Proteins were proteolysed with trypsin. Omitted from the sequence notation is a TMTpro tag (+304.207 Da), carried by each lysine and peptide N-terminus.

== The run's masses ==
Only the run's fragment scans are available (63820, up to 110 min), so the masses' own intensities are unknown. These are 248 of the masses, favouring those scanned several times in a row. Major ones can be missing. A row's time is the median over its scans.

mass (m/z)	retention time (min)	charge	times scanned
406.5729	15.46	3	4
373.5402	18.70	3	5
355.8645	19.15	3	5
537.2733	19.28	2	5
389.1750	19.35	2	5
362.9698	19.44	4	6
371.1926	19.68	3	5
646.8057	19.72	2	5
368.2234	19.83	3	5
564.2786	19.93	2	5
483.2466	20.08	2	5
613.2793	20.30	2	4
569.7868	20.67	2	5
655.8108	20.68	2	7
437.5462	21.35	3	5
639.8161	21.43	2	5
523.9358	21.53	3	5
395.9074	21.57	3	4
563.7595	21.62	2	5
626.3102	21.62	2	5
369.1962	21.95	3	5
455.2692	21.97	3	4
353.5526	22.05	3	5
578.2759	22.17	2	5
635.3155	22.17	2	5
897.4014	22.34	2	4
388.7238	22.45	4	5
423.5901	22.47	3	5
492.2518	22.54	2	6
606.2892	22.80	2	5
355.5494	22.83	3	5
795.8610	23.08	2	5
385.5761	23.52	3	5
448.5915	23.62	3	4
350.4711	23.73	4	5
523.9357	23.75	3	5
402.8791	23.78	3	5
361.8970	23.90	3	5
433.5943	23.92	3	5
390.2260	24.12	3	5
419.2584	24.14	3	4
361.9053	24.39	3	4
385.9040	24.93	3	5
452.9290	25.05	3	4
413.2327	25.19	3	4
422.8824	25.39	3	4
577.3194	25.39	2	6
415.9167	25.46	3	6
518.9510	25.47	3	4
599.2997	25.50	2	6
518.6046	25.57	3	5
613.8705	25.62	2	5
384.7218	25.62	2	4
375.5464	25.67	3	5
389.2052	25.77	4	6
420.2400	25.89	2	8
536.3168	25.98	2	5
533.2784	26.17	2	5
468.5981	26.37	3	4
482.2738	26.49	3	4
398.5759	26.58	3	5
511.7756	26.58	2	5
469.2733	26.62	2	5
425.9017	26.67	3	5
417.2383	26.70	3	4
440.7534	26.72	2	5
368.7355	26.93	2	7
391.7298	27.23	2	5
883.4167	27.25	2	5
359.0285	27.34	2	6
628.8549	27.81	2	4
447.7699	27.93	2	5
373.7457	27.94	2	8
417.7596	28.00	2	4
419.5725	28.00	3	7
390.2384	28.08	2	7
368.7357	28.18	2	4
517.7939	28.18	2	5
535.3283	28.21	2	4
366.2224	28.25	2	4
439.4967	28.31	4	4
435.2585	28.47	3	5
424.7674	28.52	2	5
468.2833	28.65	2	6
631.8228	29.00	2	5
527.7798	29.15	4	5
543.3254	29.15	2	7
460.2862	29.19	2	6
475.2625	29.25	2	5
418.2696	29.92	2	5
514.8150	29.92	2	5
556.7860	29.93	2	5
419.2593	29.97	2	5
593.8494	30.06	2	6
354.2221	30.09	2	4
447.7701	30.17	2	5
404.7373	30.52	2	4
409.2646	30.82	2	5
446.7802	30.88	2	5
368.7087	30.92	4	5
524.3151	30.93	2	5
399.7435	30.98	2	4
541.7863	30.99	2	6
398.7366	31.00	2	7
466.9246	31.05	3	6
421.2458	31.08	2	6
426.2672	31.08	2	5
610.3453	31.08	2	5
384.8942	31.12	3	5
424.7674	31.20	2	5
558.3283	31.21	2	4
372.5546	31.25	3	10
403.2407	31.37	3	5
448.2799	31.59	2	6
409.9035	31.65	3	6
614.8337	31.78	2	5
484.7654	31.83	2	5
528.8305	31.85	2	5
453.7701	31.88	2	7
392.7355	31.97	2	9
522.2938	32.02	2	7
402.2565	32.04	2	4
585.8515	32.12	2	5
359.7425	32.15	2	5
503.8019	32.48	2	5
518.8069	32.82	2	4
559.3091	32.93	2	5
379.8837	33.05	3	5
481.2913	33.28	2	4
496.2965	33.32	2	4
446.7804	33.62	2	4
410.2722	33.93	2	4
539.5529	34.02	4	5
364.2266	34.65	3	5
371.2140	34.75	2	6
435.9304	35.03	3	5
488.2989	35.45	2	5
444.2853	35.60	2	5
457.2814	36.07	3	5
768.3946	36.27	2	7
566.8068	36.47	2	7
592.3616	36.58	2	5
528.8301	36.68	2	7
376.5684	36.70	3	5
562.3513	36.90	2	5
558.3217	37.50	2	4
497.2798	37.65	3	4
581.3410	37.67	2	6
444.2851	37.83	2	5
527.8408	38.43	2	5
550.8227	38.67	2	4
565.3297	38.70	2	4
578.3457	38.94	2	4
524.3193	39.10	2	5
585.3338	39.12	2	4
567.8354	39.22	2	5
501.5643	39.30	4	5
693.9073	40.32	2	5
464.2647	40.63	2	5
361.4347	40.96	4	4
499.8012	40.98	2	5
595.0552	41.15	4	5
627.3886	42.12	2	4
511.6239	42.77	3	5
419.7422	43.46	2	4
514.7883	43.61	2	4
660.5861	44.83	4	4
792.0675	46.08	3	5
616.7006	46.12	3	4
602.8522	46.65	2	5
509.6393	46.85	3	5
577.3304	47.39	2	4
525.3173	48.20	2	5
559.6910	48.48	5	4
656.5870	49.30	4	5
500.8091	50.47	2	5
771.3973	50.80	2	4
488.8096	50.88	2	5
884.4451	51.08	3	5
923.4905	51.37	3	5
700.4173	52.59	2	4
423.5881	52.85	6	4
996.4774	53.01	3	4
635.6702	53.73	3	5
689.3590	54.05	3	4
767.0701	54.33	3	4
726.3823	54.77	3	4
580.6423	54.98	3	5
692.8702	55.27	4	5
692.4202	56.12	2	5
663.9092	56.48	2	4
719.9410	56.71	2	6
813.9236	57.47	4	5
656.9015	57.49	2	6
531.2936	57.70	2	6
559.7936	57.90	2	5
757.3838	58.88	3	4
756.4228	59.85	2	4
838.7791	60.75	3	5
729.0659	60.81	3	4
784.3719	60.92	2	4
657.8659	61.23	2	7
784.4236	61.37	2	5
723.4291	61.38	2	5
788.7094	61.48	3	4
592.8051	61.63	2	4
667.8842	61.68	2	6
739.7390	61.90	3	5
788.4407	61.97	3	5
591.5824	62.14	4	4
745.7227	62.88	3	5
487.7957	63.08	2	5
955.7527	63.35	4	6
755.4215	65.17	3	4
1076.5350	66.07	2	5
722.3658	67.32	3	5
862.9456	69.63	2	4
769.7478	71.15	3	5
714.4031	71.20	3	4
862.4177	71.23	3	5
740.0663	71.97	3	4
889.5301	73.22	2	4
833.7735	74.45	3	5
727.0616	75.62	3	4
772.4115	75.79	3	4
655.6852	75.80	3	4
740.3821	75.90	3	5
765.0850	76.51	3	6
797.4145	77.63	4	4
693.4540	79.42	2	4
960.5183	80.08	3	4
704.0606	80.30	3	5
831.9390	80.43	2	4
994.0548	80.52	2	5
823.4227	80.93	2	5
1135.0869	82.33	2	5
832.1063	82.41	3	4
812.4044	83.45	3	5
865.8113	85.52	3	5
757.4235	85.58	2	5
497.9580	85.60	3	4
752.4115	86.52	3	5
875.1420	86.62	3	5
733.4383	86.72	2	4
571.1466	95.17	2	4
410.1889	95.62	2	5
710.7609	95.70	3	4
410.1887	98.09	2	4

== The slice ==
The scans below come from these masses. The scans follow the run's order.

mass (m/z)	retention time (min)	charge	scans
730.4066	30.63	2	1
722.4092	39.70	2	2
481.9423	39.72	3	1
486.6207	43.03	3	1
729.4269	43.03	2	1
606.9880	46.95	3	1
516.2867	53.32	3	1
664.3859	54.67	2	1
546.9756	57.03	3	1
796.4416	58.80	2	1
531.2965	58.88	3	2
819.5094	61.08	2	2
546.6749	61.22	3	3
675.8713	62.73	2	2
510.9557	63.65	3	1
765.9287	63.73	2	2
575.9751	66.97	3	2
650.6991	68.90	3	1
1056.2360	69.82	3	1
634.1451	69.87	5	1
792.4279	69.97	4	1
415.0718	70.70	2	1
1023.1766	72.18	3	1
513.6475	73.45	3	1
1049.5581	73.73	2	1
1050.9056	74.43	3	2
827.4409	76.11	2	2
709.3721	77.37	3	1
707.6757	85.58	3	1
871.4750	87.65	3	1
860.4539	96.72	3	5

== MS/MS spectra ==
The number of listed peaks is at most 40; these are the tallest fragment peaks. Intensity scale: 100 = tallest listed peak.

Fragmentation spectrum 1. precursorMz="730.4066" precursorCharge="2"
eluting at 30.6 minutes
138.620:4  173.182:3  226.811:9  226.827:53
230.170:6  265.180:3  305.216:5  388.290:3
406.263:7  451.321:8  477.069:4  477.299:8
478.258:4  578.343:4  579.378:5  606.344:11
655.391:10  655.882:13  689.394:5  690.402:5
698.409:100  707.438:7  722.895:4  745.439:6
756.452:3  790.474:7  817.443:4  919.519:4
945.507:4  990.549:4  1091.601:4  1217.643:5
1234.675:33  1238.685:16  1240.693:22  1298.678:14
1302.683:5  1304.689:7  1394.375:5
First choice: TAEM(+15.99)QQK (very likely, 90%)
Ions assigned: 451.321: y1, 579.378: y2, 707.438: y3, 406.263: b1, 477.299: b2, 606.344: b3, 790.474: y4-CH4SO, 919.519: y5-CH4SO, 990.549: y6-CH4SO, 817.443: b5-CH4SO, 578.343: a3, 698.409: precursor-CH4SO(2+), 305.216: whole tag

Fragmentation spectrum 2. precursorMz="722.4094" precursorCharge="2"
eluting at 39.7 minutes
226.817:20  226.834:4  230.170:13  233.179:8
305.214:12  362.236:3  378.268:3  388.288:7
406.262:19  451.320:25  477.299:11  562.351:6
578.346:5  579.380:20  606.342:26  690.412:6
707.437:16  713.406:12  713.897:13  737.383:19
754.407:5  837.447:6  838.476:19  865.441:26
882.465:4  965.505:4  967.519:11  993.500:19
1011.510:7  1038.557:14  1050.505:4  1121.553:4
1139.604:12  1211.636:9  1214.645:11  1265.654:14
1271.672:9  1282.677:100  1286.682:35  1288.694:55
Relative to scan 1, this peptide measures about 15.99 Da lighter. The peaks in common include scan 1's b1, b2, b3, y1, y2 and y3.
First choice: TAEMQQK (near certain, 99%)
Ions assigned: 451.320: y1, 579.380: y2, 707.437: y3, 838.476: y4, 967.519: y5, 1038.557: y6, 406.262: b1, 477.299: b2, 606.342: b3, 737.383: b4, 865.441: b5, 993.500: b6, 562.351: y2-NH3, 690.412: y3-NH3, 378.268: a1, 578.346: a3, 837.447: a5, 965.505: a6, 713.406: precursor-H2O(2+), 713.897: precursor-NH3(2+), 305.214: whole tag

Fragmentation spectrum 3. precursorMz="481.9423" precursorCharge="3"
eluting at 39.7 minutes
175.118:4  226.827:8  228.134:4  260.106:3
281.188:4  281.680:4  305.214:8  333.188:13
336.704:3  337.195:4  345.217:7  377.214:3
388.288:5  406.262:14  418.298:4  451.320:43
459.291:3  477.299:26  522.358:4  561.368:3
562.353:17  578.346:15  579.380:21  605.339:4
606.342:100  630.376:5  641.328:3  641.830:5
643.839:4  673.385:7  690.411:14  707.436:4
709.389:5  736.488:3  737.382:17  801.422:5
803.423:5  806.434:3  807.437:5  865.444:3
Same neutral mass as scan 2, in a different charge state and at about the same time. The peaks in common include scan 2's b1, b2, b3, b4, b5, y1, y2 and y3.
First choice: TAEMQQK (near certain, 99%)
Ions assigned: 451.320: y1, 579.380: y2, 707.436: y3, 406.262: b1, 477.299: b2, 606.342: b3, 737.382: b4, 865.444: b5, 561.368: y2-H2O, 562.353: y2-NH3, 281.680: y2-NH3(2+), 690.411: y3-NH3, 459.291: b2-H2O, 578.346: a3, 709.389: a4, 260.106: internal MQ, 305.214: whole tag

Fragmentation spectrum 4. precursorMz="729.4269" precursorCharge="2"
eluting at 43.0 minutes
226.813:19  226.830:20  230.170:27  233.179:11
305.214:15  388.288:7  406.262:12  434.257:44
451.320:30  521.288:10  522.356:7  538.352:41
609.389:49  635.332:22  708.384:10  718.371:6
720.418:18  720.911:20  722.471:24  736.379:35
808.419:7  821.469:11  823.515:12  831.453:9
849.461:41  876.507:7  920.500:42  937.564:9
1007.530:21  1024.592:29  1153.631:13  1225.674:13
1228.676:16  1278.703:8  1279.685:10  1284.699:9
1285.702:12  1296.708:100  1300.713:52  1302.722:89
First choice: ESNTLASK (near certain, 99%)
Ions assigned: 451.320: y1, 538.352: y2, 609.389: y3, 722.471: y4, 823.515: y5, 937.564: y6, 1024.592: y7, 434.257: b1, 521.288: b2, 635.332: b3, 736.379: b4, 849.461: b5, 920.500: b6, 1007.530: b7, 718.371: b4-H2O, 831.453: b5-H2O, 406.262: a1, 708.384: a4, 821.469: a5, 720.418: precursor-H2O(2+), 720.911: precursor-NH3(2+), 305.214: whole tag

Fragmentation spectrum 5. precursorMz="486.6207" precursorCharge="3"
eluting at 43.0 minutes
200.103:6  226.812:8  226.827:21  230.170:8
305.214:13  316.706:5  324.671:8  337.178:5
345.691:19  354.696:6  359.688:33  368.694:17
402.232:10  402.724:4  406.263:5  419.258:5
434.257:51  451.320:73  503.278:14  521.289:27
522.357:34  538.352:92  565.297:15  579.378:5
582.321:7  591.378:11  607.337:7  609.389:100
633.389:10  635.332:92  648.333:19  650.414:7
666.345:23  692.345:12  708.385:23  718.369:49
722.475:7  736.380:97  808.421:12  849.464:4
Same neutral mass as scan 4, at another charge and at about the same time. The peaks in common include that scan's b2, b3, b4, b5, y1, y2, y3 and y4.
First choice: ESNTLASK (near certain, 99%)
Ions assigned: 451.320: y1, 538.352: y2, 609.389: y3, 722.475: y4, 434.257: b1, 521.289: b2, 635.332: b3, 736.380: b4, 849.464: b5, 591.378: y3-H2O, 503.278: b2-H2O, 718.369: b4-H2O, 406.263: a1, 607.337: a3, 708.385: a4, 305.214: whole tag

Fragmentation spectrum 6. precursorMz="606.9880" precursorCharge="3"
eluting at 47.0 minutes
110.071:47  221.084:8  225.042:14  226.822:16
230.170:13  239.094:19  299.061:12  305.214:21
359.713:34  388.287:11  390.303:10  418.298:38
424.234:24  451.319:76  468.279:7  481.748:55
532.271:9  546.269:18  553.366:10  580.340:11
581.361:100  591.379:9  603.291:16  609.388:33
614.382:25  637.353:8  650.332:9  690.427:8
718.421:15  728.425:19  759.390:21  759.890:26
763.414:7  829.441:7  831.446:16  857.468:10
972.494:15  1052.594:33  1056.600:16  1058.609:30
First choice: IYHEDENYK (near certain, 99%)
Ions assigned: 451.319: y1, 614.382: y2, 728.425: y3, 857.468: y4, 972.494: y5, 418.298: b1, 581.361: b2, 718.421: b3, 359.713: b3(2+), 424.234: b4(2+), 481.748: b5(2+), 546.269: b6(2+), 603.291: b7(2+), 390.303: a1, 553.366: a2, 690.427: a3, 110.071: imm(H), 305.214: whole tag

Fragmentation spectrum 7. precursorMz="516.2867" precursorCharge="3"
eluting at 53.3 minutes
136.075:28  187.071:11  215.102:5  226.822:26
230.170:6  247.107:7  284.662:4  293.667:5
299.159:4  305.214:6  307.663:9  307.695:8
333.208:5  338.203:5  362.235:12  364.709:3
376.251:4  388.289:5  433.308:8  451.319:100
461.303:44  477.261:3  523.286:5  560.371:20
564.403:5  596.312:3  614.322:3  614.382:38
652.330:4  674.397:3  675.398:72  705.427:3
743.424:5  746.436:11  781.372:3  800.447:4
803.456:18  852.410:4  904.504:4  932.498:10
First choice: AM(+15.99)EEAMIK (near certain, 99%)
Ions assigned: 451.319: y1, 564.403: y2, 376.251: b1, 523.286: b2, 652.330: b3, 781.372: b4, 852.410: b5, 433.308: y1-H2O, 305.214: whole tag
Apparently also in the isolation window: GVVDAGEYK [z=3] - 461.303: b2, 560.371: b3, 614.382: y2, 675.398: b4, 743.424: y3, 746.436: b5, 800.447: y4, 803.456: b6, 932.498: b7

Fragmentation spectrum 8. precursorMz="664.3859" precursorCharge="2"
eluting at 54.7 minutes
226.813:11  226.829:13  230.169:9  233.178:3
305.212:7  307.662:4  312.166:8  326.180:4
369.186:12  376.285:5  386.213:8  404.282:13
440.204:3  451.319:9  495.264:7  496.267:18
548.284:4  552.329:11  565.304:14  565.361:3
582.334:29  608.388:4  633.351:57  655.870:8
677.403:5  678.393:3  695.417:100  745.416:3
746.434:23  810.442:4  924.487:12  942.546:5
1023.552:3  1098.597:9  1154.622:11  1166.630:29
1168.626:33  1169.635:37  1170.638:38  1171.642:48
First choice: VNDIPVGPGR (near certain, 99%)
Ions assigned: 386.213: y4, 582.334: y6, 695.417: y7, 810.442: y8, 924.487: y9, 404.282: b1, 633.351: b3, 746.434: b4, 942.546: b6, 312.166: y3-NH3, 369.186: y4-NH3, 565.304: y6-NH3, 678.393: y7-NH3, 376.285: a1, 655.870: precursor-NH3(2+), 305.212: whole tag

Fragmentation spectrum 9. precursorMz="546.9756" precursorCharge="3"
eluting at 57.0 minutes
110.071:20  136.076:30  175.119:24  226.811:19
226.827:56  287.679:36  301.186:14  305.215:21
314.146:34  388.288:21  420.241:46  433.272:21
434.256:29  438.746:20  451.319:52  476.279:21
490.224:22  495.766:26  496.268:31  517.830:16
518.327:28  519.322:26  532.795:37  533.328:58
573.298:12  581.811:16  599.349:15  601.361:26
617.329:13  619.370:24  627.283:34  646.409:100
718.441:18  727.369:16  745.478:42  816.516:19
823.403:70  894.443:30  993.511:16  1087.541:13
First choice: DILVAPVHEEGR (near certain, 99%)
Ions assigned: 175.119: y1, 490.224: y4, 627.283: y5, 314.146: y5(2+), 823.403: y7, 894.443: y8, 993.511: y9, 420.241: b1, 533.328: b2, 646.409: b3, 745.478: b4, 816.516: b5, 110.071: imm(H), 305.215: whole tag

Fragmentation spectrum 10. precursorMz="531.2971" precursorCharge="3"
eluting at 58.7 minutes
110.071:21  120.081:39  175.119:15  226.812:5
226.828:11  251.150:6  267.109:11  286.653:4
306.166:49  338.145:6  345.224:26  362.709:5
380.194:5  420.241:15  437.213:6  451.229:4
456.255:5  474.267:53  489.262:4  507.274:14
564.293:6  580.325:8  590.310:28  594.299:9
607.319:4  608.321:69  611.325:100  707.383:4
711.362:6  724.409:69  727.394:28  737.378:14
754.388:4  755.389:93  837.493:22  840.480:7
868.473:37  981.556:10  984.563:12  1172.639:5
First choice: DSTFIIHEAVR (near certain, 99%)
Ions assigned: 175.119: y1, 345.224: y3, 474.267: y4, 611.325: y5, 306.166: y5(2+), 724.409: y6, 362.709: y6(2+), 837.493: y7, 984.563: y8, 1172.639: y10, 420.241: b1, 507.274: b2, 608.321: b3, 755.389: b4, 868.473: b5, 981.556: b6, 456.255: y4-H2O, 594.299: y5-NH3, 707.383: y6-NH3, 489.262: b2-H2O, 590.310: b3-H2O, 737.378: b4-H2O, 580.325: a3, 727.394: a4, 840.480: a5, 251.150: internal IH, 267.109: internal HE, 338.145: internal HEA, 380.194: internal IHE, 437.213: internal HEAV, 451.229: internal IHEA, 110.071: imm(H), 120.081: imm(F)

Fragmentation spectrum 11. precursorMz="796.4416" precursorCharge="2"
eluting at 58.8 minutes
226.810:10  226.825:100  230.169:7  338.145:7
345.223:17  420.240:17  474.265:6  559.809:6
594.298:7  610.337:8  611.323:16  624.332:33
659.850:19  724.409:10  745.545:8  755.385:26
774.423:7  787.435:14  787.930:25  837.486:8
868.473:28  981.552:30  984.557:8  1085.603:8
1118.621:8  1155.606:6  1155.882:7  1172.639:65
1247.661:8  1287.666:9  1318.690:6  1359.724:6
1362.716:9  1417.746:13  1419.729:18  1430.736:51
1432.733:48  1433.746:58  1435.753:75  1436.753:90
Same neutral mass as scan 10, in a different charge state and at about the same time. The peaks in common include that scan's b6, y3, y4, y5, y6, y7, y8 and y10.
First choice: DSTFIIHEAVR (near certain, 99%)
Ions assigned: 345.223: y3, 474.265: y4, 611.323: y5, 724.409: y6, 837.486: y7, 984.557: y8, 1085.603: y9, 1172.639: y10, 420.240: b1, 755.385: b4, 868.473: b5, 981.552: b6, 1118.621: b7, 559.809: b7(2+), 1247.661: b8, 624.332: b8(2+), 1318.690: b9, 659.850: b9(2+), 1417.746: b10, 594.298: y5-NH3, 1155.606: y10-NH3, 787.435: precursor-H2O(2+), 787.930: precursor-NH3(2+), 338.145: internal HEA

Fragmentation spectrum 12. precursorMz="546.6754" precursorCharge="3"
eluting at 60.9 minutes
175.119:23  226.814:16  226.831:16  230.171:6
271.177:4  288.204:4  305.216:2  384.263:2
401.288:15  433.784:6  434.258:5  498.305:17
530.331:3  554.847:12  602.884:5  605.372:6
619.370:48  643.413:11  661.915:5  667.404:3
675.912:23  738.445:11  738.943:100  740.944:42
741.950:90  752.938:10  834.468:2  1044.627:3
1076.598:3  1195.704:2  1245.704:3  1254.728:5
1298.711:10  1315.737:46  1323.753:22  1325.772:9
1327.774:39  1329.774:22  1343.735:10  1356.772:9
First choice: EKELELIR (near certain, 99%)
Ions assigned: 175.119: y1, 288.204: y2, 401.288: y3, 530.331: y4, 643.413: y5, 602.884: y7(2+), 434.258: b1, 433.784: b2(2+), 498.305: b3(2+), 554.847: b4(2+), 619.370: b5(2+), 675.912: b6(2+), 271.177: y2-NH3, 384.263: y3-NH3, 667.404: b6-NH3(2+), 305.216: whole tag

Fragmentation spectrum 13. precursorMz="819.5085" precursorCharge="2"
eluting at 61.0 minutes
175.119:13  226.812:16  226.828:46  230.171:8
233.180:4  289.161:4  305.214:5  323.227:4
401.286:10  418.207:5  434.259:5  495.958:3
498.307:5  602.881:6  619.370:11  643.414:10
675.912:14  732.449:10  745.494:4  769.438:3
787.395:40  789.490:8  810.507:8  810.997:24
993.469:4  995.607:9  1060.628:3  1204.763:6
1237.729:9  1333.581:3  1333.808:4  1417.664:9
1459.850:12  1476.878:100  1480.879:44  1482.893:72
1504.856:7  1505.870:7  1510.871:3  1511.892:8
The same neutral mass as scan 12, at another charge and at about the same time. Shared peaks include that scan's b1, b5(2+), b6(2+), y1, y3, y5 and y7(2+).
First choice: EKELELIR (very likely, 95%)
Ions assigned: 175.119: y1, 401.286: y3, 643.414: y5, 1204.763: y7, 602.881: y7(2+), 434.259: b1, 995.607: b3, 1237.729: b5, 619.370: b5(2+), 675.912: b6(2+), 732.449: b7(2+), 810.507: precursor-H2O(2+), 810.997: precursor-NH3(2+), 305.214: whole tag

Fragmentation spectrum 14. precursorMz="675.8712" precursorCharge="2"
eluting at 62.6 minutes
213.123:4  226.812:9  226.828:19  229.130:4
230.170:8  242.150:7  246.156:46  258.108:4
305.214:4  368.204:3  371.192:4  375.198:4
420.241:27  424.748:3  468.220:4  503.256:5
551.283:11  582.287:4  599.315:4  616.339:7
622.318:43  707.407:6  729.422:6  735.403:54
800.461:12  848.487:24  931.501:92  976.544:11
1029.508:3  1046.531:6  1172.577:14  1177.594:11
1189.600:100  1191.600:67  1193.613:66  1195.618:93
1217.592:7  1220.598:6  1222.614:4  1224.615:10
First choice: DMAILQEAR (near certain, 99%)
Ions assigned: 246.156: y2, 375.198: y3, 503.256: y4, 616.339: y5, 729.422: y6, 800.461: y7, 931.501: y8, 420.241: b1, 551.283: b2, 622.318: b3, 735.403: b4, 848.487: b5, 976.544: b6, 229.130: y2-NH3, 599.315: y5-NH3, 707.407: a4, 242.150: internal LQ, 258.108: internal QE, 371.192: internal LQE, 305.214: whole tag

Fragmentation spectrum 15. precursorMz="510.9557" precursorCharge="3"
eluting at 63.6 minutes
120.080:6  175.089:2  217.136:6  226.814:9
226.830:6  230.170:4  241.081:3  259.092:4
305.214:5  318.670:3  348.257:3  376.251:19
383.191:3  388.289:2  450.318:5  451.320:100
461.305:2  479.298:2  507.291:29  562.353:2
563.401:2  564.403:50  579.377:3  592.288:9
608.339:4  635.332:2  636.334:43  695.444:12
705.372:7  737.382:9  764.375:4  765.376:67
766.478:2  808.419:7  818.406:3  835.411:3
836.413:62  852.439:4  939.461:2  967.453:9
Against scan 7, this peptide measures about 15.99 Da lighter. Recurring here: scan 7's b1, y1 and y2. Shifted by that mass: that scan's b2 to 507.291, b3 to 636.334, b4 to 765.376, b5 to 836.413.
First choice: AMEEAMIK (near certain, 99%)
Ions assigned: 451.320: y1, 564.403: y2, 695.444: y3, 766.478: y4, 376.251: b1, 507.291: b2, 636.334: b3, 765.376: b4, 836.413: b5, 967.453: b6, 818.406: b5-H2O, 348.257: a1, 479.298: a2, 608.339: a3, 737.382: a4, 808.419: a5, 939.461: a6, 241.081: internal EE-H2O, 259.092: internal EE, 305.214: whole tag

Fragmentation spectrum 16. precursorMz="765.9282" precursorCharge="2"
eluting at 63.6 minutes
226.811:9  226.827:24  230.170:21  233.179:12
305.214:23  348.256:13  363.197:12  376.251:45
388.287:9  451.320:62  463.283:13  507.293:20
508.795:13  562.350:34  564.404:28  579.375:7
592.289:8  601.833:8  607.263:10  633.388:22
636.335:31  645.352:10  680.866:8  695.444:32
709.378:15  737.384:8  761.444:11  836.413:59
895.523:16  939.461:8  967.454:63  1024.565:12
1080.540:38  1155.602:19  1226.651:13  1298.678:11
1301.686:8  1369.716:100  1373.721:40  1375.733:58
The same neutral mass as scan 15, in a different charge state and at about the same time. Recurring here: that scan's b1, b2, b3, b5, b6, y1, y2 and y3.
First choice: AMEEAMIK (near certain, 99%)
Ions assigned: 451.320: y1, 564.404: y2, 695.444: y3, 895.523: y5, 1024.565: y6, 1155.602: y7, 376.251: b1, 507.293: b2, 636.335: b3, 836.413: b5, 967.454: b6, 1080.540: b7, 348.256: a1, 939.461: a6, 305.214: whole tag

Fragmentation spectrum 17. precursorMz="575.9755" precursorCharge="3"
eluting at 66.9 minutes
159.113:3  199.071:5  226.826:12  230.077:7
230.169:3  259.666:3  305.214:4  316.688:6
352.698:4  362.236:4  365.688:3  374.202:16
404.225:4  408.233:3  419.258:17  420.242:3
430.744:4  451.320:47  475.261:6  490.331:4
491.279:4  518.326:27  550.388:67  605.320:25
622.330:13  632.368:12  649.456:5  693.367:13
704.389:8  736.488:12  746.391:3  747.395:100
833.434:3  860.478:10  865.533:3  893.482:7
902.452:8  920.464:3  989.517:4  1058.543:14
First choice: DANVESLAFATGAR (near certain, 99%)
Ions assigned: 404.225: y4, 475.261: y5, 622.330: y6, 693.367: y7, 893.482: y9, 420.242: b1, 491.279: b2, 605.320: b3, 704.389: b4, 833.434: b5, 920.464: b6, 902.452: b6-H2O, 305.214: whole tag
Apparently also in the isolation window: GGVNDLESVVK [z=3] - 419.258: b2, 451.320: y1, 518.326: b3, 550.388: y2, 632.368: b4, 649.456: y3, 736.488: y4, 747.395: b5, 860.478: b6, 865.533: y5, 989.517: b7

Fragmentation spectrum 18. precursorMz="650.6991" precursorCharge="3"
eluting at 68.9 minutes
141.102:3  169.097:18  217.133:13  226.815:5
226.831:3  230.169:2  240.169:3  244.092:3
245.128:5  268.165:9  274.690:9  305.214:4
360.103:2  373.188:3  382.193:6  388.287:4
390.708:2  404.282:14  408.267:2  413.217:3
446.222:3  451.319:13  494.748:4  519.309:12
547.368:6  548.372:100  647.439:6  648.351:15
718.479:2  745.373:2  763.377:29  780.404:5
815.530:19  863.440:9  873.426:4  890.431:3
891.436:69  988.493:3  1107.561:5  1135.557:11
First choice: VDEDQPFPAVPK (near certain, 99%)
Ions assigned: 451.319: y1, 548.372: y2, 274.690: y2(2+), 647.439: y3, 718.479: y4, 815.530: y5, 408.267: y5(2+), 404.282: b1, 519.309: b2, 648.351: b3, 763.377: b4, 891.436: b5, 988.493: b6, 1135.557: b7, 745.373: b4-H2O, 873.426: b5-H2O, 863.440: a5, 1107.561: a7, 141.102: internal PA-CO, 169.097: internal PA, 217.133: internal PF-CO, 244.092: internal DQ, 245.128: internal PF, 268.165: internal PAV, 360.103: internal DED, 373.188: internal QPF, 413.217: internal PFPA, 305.214: whole tag

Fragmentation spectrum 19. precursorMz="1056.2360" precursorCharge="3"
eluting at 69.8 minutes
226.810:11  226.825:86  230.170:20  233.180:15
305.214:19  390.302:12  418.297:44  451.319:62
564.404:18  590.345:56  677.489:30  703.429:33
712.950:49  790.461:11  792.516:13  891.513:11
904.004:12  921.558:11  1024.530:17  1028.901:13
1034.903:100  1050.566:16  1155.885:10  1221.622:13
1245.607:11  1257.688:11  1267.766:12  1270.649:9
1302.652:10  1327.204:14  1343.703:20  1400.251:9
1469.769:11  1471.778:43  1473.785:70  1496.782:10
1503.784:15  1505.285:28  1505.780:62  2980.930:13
First choice: IGDISTSNEM(+15.99)STADAKEDLIK (near certain, 99%)
Ions assigned: 451.319: y1, 564.404: y2, 677.489: y3, 792.516: y4, 921.558: y5, 712.950: y7(2+), 418.297: b1, 590.345: b3, 703.429: b4, 790.461: b5, 891.513: b6, 1221.622: b9, 1245.607: b18(2+), 390.302: a1, 1034.903: precursor-CH4SO(3+), 1050.566: precursor-NH3(3+), 305.214: whole tag

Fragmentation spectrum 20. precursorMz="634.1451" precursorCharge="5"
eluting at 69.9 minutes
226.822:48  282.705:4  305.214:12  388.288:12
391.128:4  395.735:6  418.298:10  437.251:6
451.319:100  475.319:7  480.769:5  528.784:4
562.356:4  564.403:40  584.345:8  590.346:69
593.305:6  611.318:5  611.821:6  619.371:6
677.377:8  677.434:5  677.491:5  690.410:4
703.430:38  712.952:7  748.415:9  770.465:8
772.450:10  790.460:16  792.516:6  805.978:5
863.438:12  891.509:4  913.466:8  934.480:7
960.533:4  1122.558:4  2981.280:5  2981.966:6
Same neutral mass as scan 19, in a different charge state and at about the same time. The peaks in common include that scan's b4, b5, b6, y1, y2, y3, y4 and y7(2+).
First choice: IGDISTSNEM(+15.99)STADAKEDLIK (near certain, 99%)
Ions assigned: 451.319: y1, 564.403: y2, 282.705: y2(2+), 677.491: y3, 792.516: y4, 677.434: y6(2+), 712.952: y7(2+), 770.465: y8(2+), 805.978: y9(2+), 418.298: b1, 475.319: b2, 590.346: b3, 703.430: b4, 790.460: b5, 891.509: b6, 772.450: b5-H2O, 960.533: b7-H2O, 562.356: a3, 391.128: internal NEM(+15.99), 619.371: internal DAK, 677.377: internal KED, 690.410: internal ADAK, 748.415: internal DAKE, 305.214: whole tag

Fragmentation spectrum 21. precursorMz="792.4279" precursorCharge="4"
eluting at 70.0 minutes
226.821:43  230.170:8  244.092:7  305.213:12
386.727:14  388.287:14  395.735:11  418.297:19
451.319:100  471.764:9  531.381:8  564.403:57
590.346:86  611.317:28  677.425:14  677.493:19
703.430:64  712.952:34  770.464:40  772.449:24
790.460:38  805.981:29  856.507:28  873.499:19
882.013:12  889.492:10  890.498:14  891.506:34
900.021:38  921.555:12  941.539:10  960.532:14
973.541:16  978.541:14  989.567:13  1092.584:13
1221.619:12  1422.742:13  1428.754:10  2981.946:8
Same neutral mass as scan 19, in a different charge state and at about the same time. Shared peaks include scan 19's b5, b6, b9, y1, y2, y3, y5 and y7(2+).
First choice: IGDISTSNEM(+15.99)STADAKEDLIK (near certain, 99%)
Ions assigned: 451.319: y1, 564.403: y2, 677.493: y3, 921.555: y5, 677.425: y6(2+), 712.952: y7(2+), 770.464: y8(2+), 805.981: y9(2+), 856.507: y10(2+), 900.021: y11(2+), 973.541: y12(2+), 418.297: b1, 590.346: b3, 703.430: b4, 790.460: b5, 891.506: b6, 978.541: b7, 1092.584: b8, 1221.619: b9, 941.539: y12-CH4SO(2+), 772.449: b5-H2O, 873.499: b6-H2O, 960.532: b7-H2O, 244.092: internal NE, 305.213: whole tag

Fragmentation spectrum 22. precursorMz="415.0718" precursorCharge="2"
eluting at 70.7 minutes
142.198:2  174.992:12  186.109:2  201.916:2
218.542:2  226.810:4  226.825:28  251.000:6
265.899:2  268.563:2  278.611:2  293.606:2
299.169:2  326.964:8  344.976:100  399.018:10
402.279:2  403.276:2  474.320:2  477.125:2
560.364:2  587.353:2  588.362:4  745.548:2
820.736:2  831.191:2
First choice: no confident match

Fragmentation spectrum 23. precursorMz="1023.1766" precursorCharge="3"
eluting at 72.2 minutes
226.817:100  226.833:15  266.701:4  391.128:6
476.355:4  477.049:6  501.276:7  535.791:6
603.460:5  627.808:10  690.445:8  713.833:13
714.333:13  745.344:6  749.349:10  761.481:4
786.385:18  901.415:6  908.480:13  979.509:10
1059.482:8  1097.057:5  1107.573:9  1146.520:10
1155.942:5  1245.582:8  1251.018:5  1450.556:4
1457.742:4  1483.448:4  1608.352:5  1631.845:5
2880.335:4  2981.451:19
First choice: NM(+15.99)ITGAAQM(+15.99)DGAILVVSSADGPMPQTR (very likely, 90%)
Ions assigned: 501.276: y4, 786.385: y7, 901.415: y8, 1059.482: y10, 1146.520: y11, 1245.582: y12, 1457.742: y14, 908.480: b6, 979.509: b7, 1107.573: b8, 391.128: internal QM(+15.99)D

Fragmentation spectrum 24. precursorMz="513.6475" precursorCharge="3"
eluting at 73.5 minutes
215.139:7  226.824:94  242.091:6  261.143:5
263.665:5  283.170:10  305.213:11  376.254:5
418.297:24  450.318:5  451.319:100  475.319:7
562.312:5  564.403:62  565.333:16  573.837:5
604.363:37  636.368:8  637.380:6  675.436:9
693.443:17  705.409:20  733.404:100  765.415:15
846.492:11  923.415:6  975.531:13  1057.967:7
First choice: LGEELELK (near certain, 99%)
Ions assigned: 451.319: y1, 564.403: y2, 693.443: y3, 418.297: b1, 475.319: b2, 604.363: b3, 733.404: b4, 846.492: b5, 975.531: b6, 675.436: y3-H2O, 705.409: a4, 305.213: whole tag

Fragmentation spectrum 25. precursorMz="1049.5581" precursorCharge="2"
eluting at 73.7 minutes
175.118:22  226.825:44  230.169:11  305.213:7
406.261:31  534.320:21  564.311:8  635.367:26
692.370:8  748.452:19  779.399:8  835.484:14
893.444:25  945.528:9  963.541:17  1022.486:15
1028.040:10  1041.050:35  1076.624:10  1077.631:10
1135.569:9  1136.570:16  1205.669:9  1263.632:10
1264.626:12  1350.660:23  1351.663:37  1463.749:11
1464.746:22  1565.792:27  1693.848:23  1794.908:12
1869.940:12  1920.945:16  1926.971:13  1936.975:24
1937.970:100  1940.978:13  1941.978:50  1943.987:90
First choice: TQTLSQLENSGAFIER (near certain, 99%)
Ions assigned: 175.118: y1, 564.311: y4, 692.370: y6, 779.399: y7, 893.444: y8, 1022.486: y9, 1135.569: y10, 1263.632: y11, 1350.660: y12, 406.261: b1, 534.320: b2, 635.367: b3, 748.452: b4, 835.484: b5, 963.541: b6, 1076.624: b7, 1205.669: b8, 1463.749: b11, 945.528: b6-H2O, 1041.050: precursor-NH3(2+), 305.213: whole tag, 1077.631: b7 13C, 1264.626: y11 13C, 1351.663: y12 13C

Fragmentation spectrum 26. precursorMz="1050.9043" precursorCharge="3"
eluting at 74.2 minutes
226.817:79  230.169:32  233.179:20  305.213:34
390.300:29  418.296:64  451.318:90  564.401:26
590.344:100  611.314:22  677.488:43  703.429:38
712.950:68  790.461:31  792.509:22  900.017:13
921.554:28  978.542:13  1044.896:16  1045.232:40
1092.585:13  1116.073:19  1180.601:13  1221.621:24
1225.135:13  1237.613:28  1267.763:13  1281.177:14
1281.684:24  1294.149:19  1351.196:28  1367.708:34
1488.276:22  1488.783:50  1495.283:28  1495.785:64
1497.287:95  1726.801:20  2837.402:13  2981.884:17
Relative to scan 21, the neutral mass is about 15.99 Da lighter. Shared peaks include scan 21's b8, b9, y1, y2, y3, y5, y7(2+) and y11(2+).
First choice: IGDISTSNEMSTADAKEDLIK (near certain, 99%)
Ions assigned: 451.318: y1, 564.401: y2, 677.488: y3, 792.509: y4, 921.554: y5, 712.950: y7(2+), 900.017: y11(2+), 1281.177: y18(2+), 418.296: b1, 590.344: b3, 703.429: b4, 790.461: b5, 978.542: b7, 1092.585: b8, 1221.621: b9, 1726.801: b14, 1237.613: b18(2+), 1294.149: b19(2+), 390.300: a1, 1044.896: precursor-H2O(3+), 1045.232: precursor-NH3(3+), 305.213: whole tag, 1281.684: y18(2+) 13C

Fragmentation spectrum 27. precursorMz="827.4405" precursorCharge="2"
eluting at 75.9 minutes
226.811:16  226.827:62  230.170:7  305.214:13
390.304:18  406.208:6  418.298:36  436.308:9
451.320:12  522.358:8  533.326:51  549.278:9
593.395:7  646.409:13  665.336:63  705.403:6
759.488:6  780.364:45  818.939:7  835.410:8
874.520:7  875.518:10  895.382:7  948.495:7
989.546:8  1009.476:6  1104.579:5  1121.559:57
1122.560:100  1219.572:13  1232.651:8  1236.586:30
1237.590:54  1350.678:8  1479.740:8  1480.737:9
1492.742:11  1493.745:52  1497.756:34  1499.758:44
First choice: IN(+0.98)LLDDNQFTR (near certain, 99%)
Ions assigned: 665.336: y5, 780.364: y6, 895.382: y7, 1121.559: y9, 1236.586: y10, 418.298: b1, 533.326: b2, 646.409: b3, 759.488: b4, 874.520: b5, 989.546: b6, 406.208: y3-NH3, 390.304: a1, 305.214: whole tag

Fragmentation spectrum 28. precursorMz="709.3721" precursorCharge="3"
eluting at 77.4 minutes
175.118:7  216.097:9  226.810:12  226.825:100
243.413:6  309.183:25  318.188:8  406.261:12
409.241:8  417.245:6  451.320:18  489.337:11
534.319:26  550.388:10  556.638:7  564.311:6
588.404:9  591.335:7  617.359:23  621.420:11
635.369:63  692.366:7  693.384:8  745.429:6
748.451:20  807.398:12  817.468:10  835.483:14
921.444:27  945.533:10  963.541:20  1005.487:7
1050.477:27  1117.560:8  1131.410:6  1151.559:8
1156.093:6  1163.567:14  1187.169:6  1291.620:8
Relative to scan 25, the neutral mass is about 27.99 Da heavier. Recurring here: that scan's b2, b3, b4, b5, b6, y1, y4 and y6. Shifted by that mass: scan 25's y7 to 807.398, y8 to 921.444, y9 to 1050.477, y10 to 1163.567, y11 to 1291.620.
First choice: TQTLSQLENS(+27.99)GAFIER (very likely, 90%)
Ions assigned: 175.118: y1, 417.245: y3, 564.311: y4, 692.366: y6, 807.398: y7, 921.444: y8, 1050.477: y9, 1163.567: y10, 1291.620: y11, 406.261: b1, 534.319: b2, 635.369: b3, 748.451: b4, 835.483: b5, 963.541: b6, 617.359: b3-H2O, 817.468: b5-H2O, 945.533: b6-H2O, 216.097: internal SQ

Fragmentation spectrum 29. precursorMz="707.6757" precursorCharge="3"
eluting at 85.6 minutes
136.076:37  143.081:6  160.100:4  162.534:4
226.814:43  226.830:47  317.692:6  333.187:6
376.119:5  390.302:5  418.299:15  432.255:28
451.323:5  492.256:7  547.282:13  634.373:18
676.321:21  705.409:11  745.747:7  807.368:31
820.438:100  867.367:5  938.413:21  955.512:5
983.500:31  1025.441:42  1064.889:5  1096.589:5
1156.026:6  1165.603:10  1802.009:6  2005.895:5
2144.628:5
First choice: ISEADYLSMMEDVASR (near certain, 99%)
Ions assigned: 333.187: y3, 432.255: y4, 547.282: y5, 676.321: y6, 807.368: y7, 938.413: y8, 1025.441: y9, 418.299: b1, 634.373: b3, 705.409: b4, 820.438: b5, 983.500: b6, 1096.589: b7, 1165.603: b8-H2O, 390.302: a1, 955.512: a6, 376.119: internal MED, 136.076: imm(Y)

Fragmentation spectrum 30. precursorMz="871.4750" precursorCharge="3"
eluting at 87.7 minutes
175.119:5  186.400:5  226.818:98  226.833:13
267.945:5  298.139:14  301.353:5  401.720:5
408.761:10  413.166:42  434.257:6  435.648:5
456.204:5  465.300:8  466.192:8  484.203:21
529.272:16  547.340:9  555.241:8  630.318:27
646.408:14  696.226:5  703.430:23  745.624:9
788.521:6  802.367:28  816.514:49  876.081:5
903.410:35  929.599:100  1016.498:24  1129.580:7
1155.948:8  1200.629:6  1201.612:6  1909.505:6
First choice: EIVGLLPAEDAALITGDTPGAER (near certain, 99%)
Ions assigned: 175.119: y1, 529.272: y5, 630.318: y6, 802.367: y8, 903.410: y9, 1016.498: y10, 1129.580: y11, 1200.629: y12, 434.257: b1, 547.340: b2, 646.408: b3, 703.430: b4, 816.514: b5, 929.599: b6, 788.521: a5, 298.139: internal PAE, 413.166: internal PAED, 484.203: internal PAEDA, 555.241: internal PAEDAA

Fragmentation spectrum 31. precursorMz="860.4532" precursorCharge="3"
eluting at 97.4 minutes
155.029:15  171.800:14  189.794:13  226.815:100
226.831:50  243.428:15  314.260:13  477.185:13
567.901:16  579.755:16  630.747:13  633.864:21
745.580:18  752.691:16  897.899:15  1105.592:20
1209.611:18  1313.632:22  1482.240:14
First choice: unassigned

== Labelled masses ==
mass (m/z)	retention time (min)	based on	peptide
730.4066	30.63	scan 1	TAEM(+15.99)QQK
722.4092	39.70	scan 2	TAEMQQK
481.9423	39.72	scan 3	TAEMQQK
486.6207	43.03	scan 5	ESNTLASK
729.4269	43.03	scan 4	ESNTLASK
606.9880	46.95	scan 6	IYHEDENYK
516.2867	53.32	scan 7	AM(+15.99)EEAMIK
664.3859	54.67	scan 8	VNDIPVGPGR
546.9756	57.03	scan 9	DILVAPVHEEGR
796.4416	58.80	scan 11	DSTFIIHEAVR
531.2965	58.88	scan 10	DSTFIIHEAVR
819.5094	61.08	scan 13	EKELELIR
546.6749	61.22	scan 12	EKELELIR
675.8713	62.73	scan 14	DMAILQEAR
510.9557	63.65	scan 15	AMEEAMIK
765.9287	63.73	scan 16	AMEEAMIK
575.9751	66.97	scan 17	DANVESLAFATGAR
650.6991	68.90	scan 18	VDEDQPFPAVPK
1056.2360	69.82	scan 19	IGDISTSNEM(+15.99)STADAKEDLIK
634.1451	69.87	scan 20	IGDISTSNEM(+15.99)STADAKEDLIK
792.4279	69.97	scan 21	IGDISTSNEM(+15.99)STADAKEDLIK
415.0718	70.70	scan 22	unknown
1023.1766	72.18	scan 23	NM(+15.99)ITGAAQM(+15.99)DGAILVVSSADGPMPQTR
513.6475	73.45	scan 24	LGEELELK
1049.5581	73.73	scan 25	TQTLSQLENSGAFIER
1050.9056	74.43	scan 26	IGDISTSNEMSTADAKEDLIK
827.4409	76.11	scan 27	IN(+0.98)LLDDNQFTR
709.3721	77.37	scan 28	TQTLSQLENS(+27.99)GAFIER
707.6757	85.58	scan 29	ISEADYLSMMEDVASR
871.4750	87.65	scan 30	EIVGLLPAEDAALITGDTPGAER
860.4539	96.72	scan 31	unknown